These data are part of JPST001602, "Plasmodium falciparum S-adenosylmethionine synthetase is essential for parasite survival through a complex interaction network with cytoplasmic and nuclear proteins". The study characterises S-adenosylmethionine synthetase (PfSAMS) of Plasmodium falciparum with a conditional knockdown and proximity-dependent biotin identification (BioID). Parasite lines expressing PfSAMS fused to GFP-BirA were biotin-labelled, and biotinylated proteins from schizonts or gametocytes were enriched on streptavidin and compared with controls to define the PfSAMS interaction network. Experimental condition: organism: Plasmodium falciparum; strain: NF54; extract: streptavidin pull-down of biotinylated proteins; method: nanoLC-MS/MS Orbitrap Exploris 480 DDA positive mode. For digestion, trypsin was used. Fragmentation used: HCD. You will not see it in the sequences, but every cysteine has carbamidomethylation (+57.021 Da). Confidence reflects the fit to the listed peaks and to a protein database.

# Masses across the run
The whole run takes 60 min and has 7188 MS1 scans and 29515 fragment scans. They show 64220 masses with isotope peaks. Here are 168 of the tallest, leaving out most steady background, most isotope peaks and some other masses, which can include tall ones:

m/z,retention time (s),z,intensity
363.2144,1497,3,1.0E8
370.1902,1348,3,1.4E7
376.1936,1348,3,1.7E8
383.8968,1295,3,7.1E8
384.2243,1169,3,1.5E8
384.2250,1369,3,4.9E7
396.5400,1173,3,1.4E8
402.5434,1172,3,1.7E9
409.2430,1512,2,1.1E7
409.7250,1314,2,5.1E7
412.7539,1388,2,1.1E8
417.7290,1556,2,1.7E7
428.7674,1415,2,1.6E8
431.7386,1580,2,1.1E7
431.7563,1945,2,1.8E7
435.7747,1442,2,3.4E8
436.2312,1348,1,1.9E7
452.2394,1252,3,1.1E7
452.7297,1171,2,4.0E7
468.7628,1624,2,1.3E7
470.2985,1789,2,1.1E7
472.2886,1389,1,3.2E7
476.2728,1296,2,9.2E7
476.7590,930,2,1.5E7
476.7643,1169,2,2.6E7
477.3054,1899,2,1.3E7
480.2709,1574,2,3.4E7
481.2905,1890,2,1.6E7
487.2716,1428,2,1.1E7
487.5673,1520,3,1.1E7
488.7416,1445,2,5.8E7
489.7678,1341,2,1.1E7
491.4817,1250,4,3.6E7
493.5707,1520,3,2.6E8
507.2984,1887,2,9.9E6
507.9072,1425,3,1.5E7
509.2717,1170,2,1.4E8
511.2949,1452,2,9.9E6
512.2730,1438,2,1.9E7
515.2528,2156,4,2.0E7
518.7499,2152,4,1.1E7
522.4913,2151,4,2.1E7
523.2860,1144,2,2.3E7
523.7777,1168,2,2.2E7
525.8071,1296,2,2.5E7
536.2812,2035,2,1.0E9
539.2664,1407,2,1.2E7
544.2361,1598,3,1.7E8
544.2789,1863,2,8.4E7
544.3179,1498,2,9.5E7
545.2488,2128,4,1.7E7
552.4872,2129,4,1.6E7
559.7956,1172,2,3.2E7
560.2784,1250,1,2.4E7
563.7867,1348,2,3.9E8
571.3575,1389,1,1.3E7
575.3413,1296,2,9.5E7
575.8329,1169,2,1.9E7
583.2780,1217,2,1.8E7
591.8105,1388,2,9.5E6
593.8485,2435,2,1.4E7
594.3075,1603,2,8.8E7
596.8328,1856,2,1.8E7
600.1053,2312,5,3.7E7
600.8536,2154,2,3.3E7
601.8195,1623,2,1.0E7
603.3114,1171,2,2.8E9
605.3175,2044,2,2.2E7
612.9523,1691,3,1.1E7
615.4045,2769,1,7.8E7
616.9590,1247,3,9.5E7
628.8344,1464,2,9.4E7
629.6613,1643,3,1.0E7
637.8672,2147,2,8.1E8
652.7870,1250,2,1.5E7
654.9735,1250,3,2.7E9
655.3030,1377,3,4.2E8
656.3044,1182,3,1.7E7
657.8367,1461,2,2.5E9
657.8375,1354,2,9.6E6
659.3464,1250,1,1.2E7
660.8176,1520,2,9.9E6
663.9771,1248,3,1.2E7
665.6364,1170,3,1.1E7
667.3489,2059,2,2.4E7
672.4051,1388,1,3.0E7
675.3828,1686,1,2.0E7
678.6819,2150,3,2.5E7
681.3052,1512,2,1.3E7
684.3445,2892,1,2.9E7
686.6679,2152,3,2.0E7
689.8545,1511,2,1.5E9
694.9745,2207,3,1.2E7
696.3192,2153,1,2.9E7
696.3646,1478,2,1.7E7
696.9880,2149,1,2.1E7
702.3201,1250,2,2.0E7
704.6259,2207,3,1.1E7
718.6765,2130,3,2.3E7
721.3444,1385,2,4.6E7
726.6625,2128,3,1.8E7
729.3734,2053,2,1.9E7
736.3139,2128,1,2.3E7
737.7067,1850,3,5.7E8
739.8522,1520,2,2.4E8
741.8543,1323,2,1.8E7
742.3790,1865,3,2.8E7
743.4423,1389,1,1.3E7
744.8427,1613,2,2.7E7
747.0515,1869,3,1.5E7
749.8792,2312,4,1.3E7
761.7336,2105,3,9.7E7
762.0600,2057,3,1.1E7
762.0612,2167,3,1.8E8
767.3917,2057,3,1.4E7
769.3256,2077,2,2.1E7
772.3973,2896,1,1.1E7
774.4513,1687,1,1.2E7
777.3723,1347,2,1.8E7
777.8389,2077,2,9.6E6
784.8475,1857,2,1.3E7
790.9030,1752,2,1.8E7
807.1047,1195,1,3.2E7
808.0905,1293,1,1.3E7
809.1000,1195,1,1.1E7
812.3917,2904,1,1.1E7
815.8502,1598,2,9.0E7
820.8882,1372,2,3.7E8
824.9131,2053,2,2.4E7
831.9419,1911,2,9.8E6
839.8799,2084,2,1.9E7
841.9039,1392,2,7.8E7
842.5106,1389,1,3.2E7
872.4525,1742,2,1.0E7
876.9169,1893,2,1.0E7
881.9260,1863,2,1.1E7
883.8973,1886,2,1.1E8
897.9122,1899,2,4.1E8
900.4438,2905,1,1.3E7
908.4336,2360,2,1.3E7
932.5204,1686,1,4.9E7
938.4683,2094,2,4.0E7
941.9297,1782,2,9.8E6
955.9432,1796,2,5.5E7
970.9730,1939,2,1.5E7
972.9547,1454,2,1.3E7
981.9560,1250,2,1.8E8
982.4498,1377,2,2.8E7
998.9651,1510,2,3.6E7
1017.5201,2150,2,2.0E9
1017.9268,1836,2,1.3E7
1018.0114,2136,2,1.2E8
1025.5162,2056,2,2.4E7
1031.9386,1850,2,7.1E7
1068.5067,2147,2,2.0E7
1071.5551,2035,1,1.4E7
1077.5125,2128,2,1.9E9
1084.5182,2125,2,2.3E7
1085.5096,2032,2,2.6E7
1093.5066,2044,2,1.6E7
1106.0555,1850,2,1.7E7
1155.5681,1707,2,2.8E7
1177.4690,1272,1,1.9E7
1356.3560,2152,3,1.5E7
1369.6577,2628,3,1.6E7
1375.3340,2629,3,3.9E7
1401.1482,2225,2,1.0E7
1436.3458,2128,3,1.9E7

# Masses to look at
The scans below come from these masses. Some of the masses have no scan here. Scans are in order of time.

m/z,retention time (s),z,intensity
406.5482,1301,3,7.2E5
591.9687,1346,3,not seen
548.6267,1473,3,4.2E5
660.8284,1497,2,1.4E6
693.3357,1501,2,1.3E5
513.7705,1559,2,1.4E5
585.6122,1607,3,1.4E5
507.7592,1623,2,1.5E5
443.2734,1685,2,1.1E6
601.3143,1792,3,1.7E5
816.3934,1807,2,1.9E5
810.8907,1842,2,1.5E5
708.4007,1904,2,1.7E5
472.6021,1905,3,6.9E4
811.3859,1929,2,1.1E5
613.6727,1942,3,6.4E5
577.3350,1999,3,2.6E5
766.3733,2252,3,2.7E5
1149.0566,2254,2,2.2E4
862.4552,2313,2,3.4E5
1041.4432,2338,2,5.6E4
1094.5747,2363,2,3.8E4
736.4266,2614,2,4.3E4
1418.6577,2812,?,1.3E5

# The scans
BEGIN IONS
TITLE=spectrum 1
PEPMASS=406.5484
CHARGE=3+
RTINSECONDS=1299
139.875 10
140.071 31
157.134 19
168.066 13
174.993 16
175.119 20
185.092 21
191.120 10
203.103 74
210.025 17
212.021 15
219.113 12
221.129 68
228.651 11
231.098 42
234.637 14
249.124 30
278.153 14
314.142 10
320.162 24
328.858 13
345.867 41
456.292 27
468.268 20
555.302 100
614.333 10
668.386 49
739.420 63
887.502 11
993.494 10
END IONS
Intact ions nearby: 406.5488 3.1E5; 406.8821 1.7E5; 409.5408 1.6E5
Best candidate: TETFAISGHVR (99%)
Ion assignments:
- y1, 175.119
- a2, 203.103
- int FA, 219.113
- int TF-CO, 221.129
- b2, 231.098
- y4²⁺, 234.637
- int TF, 249.124
- y5²⁺, 278.153
- int TFA, 320.162
- y4, 468.268
- y5, 555.302
- y6, 668.386
- y7, 739.420

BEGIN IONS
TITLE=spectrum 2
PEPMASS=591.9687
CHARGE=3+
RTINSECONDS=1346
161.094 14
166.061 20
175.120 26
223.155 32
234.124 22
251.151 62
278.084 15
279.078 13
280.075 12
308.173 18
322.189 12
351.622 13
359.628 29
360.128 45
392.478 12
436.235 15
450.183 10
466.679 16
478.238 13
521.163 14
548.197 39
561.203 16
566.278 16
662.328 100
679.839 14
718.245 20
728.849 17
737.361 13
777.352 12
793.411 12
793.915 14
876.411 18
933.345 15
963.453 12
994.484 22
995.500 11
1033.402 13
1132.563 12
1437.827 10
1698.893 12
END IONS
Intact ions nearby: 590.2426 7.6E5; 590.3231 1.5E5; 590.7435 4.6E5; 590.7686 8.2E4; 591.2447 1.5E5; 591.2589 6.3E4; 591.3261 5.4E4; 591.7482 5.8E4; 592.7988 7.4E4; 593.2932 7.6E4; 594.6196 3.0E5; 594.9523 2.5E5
Best candidate: STINNLHNTEAQYIR (99%)
Ion assignments:
- a2, 161.094
- y1, 175.120
- y9²⁺, 566.278
- b12²⁺, 662.328
- y11²⁺, 679.839
- y13²⁺, 793.411
- y13²⁺ iso1, 793.915
- y8, 994.484
- b9, 995.500

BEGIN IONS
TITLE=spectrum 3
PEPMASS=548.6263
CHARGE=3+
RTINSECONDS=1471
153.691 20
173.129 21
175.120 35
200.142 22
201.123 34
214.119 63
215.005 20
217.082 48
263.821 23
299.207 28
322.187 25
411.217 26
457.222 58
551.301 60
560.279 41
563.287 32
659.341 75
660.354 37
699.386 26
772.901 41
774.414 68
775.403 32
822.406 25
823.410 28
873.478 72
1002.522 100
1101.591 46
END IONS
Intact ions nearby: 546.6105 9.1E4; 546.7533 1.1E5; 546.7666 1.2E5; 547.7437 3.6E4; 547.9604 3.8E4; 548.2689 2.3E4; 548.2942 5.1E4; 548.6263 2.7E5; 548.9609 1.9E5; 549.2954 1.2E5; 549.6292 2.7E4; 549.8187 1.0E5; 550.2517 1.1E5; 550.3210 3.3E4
Best candidate: VGGISEVEVNEIKDR (99%)
Ion assignments:
- int IS-CO, 173.129
- y1, 175.120
- int IS, 201.123
- b3, 214.119
- int SE, 217.082
- y9²⁺, 551.301
- y11²⁺, 659.341
- y14²⁺, 772.901
- y6, 774.414
- y7, 873.478
- y8, 1002.522
- y9, 1101.591

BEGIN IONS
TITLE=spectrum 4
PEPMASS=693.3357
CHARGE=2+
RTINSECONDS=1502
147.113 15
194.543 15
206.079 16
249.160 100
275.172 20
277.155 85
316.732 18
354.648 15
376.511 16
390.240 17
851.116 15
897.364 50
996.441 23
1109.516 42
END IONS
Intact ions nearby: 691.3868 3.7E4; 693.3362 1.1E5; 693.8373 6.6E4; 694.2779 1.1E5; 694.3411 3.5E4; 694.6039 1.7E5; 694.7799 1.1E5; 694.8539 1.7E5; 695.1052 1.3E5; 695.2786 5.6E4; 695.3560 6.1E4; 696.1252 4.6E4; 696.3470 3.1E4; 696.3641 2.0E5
Best candidate: YILVSN[+0.9840]SSMDQK (80%) or anything else (20%)
Ion assignments:
- y1, 147.113
- a2, 249.160
- y2, 275.172
- b2, 277.155
- b3, 390.240
- y8, 897.364
- y9, 996.441
- y10, 1109.516

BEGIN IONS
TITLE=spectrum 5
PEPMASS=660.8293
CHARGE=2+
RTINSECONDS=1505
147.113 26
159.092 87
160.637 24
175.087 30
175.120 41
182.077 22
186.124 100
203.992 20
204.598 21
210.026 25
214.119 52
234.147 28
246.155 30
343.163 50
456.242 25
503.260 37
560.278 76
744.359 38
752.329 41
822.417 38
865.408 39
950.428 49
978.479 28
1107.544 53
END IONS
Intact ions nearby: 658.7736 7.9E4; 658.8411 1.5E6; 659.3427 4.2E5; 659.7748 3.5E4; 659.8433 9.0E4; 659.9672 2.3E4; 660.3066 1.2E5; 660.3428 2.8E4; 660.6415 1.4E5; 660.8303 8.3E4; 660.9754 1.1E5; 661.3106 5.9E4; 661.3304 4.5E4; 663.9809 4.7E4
Best candidate: NVELIGCSVDSK (99%)
Ion assignments:
- y1, 147.113
- a2, 186.124
- b2, 214.119
- y2, 234.147
- b3, 343.163
- b4, 456.242
- y7, 752.329
- y8, 865.408
- y9, 978.479
- y10, 1107.544

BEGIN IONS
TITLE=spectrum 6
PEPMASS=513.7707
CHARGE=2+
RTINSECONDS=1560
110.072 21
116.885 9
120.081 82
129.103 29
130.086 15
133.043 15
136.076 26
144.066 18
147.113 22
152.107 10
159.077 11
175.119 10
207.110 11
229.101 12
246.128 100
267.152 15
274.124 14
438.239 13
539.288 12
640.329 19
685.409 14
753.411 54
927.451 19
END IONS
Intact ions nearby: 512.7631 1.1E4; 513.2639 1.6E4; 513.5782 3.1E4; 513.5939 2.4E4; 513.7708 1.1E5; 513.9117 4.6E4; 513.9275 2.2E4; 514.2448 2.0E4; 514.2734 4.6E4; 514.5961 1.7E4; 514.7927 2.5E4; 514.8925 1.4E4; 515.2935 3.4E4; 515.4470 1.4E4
Best candidate: CILTTGFSK (99%)
Ion assignments:
- imm(F), 120.081
- y1-H2O, 129.103
- y1-NH3, 130.086
- a1, 133.043
- y1, 147.113
- int TG, 159.077
- a2, 246.128
- b2, 274.124
- y4, 438.239
- y5, 539.288
- y6, 640.329
- y7, 753.411

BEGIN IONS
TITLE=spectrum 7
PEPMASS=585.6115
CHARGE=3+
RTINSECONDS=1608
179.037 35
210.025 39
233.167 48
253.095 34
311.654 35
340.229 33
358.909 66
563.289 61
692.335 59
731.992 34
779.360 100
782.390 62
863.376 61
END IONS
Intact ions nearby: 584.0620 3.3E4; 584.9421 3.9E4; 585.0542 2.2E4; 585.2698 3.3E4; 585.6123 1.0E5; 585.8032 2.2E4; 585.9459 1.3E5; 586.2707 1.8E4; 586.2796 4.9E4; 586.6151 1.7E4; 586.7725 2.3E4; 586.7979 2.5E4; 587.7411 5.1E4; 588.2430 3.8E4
Best candidate: FLKDDDELSEADVMK (90%)
Ion assignments:
- a2, 233.167
- y5, 563.289
- y6, 692.335
- y7, 779.360
- b7, 863.376

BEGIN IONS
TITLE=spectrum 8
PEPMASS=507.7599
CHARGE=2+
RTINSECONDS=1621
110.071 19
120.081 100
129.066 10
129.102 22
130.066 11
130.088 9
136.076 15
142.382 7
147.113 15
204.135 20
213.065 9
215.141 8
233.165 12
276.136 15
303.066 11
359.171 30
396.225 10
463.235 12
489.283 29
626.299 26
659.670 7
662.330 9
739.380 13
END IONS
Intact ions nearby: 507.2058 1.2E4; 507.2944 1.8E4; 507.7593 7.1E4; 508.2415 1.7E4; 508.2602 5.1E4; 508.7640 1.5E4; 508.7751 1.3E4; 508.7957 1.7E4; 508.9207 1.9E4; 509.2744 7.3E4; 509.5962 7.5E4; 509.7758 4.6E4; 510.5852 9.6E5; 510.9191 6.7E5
Best candidate: GAFLYANMK (99%)
Ion assignments:
- imm(F), 120.081
- b2, 129.066
- y1-H2O, 129.102
- y1-NH3, 130.088
- imm(Y), 136.076
- y1, 147.113
- b3, 276.136
- y4, 463.235
- y5, 626.299
- y6, 739.380

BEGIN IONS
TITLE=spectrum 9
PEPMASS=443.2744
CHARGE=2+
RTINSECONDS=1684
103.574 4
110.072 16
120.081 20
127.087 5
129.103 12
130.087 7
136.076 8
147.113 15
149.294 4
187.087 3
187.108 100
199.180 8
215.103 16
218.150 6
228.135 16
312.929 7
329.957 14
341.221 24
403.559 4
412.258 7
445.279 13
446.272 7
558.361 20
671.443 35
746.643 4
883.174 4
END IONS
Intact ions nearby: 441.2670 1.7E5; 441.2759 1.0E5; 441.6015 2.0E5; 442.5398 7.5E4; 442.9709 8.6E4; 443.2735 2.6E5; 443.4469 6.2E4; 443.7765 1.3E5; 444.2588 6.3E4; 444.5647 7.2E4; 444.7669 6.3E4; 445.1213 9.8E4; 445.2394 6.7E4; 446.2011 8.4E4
Best candidate: DVIINIAK (90%)
Ion assignments:
- y1-H2O, 129.103
- y1-NH3, 130.087
- y1, 147.113
- a2, 187.108
- b2, 215.103
- y2, 218.150
- int IN, 228.135
- int IIN, 341.221
- int INIA, 412.258
- y4, 445.279
- y5, 558.361
- y6, 671.443

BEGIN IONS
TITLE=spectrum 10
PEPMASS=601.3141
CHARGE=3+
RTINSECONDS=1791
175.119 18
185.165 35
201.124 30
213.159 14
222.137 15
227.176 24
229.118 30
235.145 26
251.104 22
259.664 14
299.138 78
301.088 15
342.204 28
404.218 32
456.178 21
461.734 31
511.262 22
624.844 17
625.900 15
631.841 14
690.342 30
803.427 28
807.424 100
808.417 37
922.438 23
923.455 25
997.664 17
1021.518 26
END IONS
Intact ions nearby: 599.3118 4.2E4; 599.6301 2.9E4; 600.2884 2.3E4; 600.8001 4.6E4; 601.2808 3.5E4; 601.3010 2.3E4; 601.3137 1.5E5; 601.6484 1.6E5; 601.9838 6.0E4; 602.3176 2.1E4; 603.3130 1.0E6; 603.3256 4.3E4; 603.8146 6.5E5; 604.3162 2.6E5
Best candidate: YYEVILVDPNHNAVR (90%)
Ion assignments:
- y1, 175.119
- int VI-CO, 185.165
- int EV-CO, 201.124
- int VI, 213.159
- int IL, 227.176
- int EV, 229.118
- a2, 299.138
- int EVI, 342.204
- y7²⁺, 404.218
- b3, 456.178
- y8²⁺, 461.734
- y9²⁺, 511.262
- y7, 807.424
- y8, 922.438
- y9, 1021.518

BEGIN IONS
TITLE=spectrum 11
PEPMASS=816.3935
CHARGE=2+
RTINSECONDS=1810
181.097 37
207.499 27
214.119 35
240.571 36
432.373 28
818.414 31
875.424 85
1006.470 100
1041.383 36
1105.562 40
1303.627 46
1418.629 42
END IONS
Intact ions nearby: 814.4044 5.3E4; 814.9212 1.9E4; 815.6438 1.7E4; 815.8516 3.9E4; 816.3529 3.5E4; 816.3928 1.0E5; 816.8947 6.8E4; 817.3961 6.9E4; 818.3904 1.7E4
Best candidate: VNDPTVMGWNEEIK (90%)
Ion assignments:
- b2, 214.119
- y6, 818.414
- y7, 875.424
- y8, 1006.470
- y11, 1303.627

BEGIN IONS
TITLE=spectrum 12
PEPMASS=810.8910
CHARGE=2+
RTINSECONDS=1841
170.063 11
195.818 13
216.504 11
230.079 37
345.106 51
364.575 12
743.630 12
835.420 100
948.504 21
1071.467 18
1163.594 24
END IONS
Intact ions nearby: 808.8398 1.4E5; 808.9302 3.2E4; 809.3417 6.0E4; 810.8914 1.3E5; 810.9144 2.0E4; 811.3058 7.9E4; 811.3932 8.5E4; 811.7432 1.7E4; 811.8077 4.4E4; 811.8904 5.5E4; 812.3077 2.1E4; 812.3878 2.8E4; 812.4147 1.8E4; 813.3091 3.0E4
Best candidate: NDDITNLPVNACFK (90%)
Ion assignments:
- b2, 230.079
- b3, 345.106
- y7, 835.420
- y8, 948.504
- y10, 1163.594

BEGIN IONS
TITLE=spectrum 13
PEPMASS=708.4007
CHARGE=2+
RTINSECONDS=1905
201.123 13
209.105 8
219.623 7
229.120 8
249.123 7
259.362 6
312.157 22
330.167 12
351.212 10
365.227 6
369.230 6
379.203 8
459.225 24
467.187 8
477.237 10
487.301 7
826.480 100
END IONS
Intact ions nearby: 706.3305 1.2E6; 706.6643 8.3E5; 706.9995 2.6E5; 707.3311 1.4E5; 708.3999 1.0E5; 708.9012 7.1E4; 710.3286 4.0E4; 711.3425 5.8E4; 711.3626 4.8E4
Best candidate: DITFIPIESRPK (90%)
Ion assignments:
- a2, 201.123
- b2, 229.120
- int TF, 249.123
- b3-H2O, 312.157
- b3, 330.167
- b4-H2O, 459.225
- b4, 477.237
- y4, 487.301
- y7, 826.480

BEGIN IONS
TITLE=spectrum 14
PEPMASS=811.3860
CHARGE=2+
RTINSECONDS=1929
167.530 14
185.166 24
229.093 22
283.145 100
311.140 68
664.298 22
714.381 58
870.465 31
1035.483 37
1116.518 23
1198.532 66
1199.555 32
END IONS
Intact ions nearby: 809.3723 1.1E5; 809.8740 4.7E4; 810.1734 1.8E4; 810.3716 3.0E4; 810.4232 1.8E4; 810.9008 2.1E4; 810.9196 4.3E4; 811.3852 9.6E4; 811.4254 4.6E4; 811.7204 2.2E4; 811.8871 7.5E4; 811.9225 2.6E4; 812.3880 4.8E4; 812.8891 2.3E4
Best candidate: YFIYGSNICDLEK (90%)
Ion assignments:
- a2, 283.145
- b2, 311.140
- y5, 664.298
- y9, 1035.483
- y10, 1198.532

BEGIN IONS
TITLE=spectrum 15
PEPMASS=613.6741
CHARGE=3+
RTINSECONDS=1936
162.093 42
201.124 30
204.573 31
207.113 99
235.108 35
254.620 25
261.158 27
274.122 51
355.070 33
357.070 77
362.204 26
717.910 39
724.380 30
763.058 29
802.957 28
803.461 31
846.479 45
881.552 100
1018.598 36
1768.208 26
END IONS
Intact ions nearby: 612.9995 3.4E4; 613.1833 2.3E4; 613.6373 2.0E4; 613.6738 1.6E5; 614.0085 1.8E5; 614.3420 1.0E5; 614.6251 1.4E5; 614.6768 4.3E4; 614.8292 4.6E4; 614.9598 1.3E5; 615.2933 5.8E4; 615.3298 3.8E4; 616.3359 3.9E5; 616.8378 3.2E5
Best candidate: FSGLSTEVHPPLVLTNK (90%)
Ion assignments:
- int LS, 201.124
- a2, 207.113
- b2, 235.108
- y2, 261.158
- b3-H2O, 274.122
- y3, 362.204
- y13²⁺, 717.910
- y15²⁺, 802.957
- y15²⁺ iso1, 803.461
- y16²⁺, 846.479
- y8, 881.552
- y9, 1018.598

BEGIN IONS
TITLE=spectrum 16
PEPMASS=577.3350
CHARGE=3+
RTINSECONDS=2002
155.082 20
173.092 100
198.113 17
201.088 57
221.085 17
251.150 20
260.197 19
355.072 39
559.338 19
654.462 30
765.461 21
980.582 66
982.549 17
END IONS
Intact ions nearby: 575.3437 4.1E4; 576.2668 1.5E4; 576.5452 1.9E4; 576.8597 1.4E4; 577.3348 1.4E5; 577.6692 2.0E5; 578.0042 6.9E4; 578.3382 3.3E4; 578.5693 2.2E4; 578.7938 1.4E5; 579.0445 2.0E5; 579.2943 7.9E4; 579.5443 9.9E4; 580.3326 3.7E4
Best candidate: AESVIIHPNDPILALK (90%)
Ion assignments:
- a2, 173.092
- b2, 201.088
- int IH, 251.150
- y2, 260.197
- y6, 654.462
- y14²⁺, 765.461
- y9, 980.582

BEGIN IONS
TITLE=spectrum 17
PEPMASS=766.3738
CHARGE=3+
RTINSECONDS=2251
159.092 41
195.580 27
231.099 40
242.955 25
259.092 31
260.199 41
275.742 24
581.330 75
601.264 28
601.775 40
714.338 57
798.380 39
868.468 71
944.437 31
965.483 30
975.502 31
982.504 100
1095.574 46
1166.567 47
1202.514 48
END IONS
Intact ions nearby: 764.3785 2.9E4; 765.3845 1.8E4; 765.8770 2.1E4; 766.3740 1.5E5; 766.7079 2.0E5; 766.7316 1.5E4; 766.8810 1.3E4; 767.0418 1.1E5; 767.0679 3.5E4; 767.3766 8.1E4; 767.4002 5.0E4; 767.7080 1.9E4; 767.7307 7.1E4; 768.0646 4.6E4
Best candidate: NNDKEITEEELNTWSSFLK (90%)
Ion assignments:
- imm(W), 159.092
- int TE, 231.099
- int EE, 259.092
- y2, 260.199
- y5, 581.330
- b5, 601.264
- b6, 714.338
- y7, 868.468
- b8, 944.437
- y8-NH3, 965.483
- y8, 982.504
- y9, 1095.574
- b10, 1202.514

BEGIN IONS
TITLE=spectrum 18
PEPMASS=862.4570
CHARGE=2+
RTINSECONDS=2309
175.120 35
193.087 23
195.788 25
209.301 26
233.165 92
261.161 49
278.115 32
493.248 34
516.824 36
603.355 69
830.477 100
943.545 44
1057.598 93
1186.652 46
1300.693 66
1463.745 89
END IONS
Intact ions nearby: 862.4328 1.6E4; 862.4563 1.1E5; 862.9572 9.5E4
Best candidate: FLYNENINIESLVR (99%)
Ion assignments:
- y1, 175.120
- a2, 233.165
- b2, 261.161
- int YN, 278.115
- y5, 603.355
- y7, 830.477
- y8, 943.545
- y9, 1057.598
- y10, 1186.652
- y11, 1300.693
- y12, 1463.745

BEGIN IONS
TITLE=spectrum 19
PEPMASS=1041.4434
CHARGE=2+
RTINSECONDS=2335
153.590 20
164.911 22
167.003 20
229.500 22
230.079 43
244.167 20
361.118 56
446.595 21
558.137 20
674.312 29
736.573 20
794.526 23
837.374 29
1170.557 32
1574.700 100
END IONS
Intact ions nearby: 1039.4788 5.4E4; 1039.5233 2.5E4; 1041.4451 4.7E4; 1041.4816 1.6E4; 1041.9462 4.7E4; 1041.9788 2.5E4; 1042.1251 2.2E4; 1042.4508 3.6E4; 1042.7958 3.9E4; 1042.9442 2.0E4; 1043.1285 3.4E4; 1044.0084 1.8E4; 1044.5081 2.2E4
Best candidate: NDMFPCFGYLYPEGTDR (90%)
Ion assignments:
- b2, 230.079
- b3, 361.118
- y6, 674.312
- y7, 837.374
- y10, 1170.557
- y13, 1574.700

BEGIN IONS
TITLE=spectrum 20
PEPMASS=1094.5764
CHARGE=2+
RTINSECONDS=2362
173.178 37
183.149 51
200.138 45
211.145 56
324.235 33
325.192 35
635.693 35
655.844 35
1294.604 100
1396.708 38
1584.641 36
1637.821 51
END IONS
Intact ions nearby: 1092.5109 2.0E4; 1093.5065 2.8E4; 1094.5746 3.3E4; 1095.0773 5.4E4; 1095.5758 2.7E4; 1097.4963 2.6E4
Best candidate: NIPIILETPDITNDESIYK (60%) or anything else (40%)
Ion assignments:
- int IP-CO, 183.149
- a2, 200.138
- int IP, 211.145
- b3, 325.192
- y11, 1294.604
- y14, 1637.821

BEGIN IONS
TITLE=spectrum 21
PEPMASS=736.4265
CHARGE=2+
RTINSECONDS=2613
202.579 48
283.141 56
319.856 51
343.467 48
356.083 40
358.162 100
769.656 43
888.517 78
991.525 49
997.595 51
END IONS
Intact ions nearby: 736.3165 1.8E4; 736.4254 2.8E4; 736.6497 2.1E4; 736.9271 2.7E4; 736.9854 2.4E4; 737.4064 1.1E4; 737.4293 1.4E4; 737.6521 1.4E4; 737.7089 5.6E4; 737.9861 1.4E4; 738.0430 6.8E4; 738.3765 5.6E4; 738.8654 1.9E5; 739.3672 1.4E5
Best candidate: LEDILPGVIIFDK (60%) or anything else (40%)
Ion assignments:
- b3, 358.162
- y8, 888.517

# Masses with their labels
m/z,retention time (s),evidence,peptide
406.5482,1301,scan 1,TETFAISGHVR
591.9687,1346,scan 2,STINNLHNTEAQYIR
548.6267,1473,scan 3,VGGISEVEVNEIKDR
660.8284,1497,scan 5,NVELIGCSVDSK
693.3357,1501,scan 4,YILVSN[+0.9840]SSMDQK (uncertain)
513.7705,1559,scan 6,CILTTGFSK
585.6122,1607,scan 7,FLKDDDELSEADVMK
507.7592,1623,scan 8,GAFLYANMK
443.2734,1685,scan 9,DVIINIAK
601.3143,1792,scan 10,YYEVILVDPNHNAVR
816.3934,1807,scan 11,VNDPTVMGWNEEIK
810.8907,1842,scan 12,NDDITNLPVNACFK
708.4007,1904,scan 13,DITFIPIESRPK
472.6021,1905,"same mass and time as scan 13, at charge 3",DITFIPIESRPK
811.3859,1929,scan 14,YFIYGSNICDLEK
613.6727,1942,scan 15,FSGLSTEVHPPLVLTNK
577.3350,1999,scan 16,AESVIIHPNDPILALK
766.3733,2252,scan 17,NNDKEITEEELNTWSSFLK
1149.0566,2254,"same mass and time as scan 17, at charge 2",NNDKEITEEELNTWSSFLK
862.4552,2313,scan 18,FLYNENINIESLVR
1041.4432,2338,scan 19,NDMFPCFGYLYPEGTDR
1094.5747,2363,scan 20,NIPIILETPDITNDESIYK (uncertain)
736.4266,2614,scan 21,LEDILPGVIIFDK (uncertain)
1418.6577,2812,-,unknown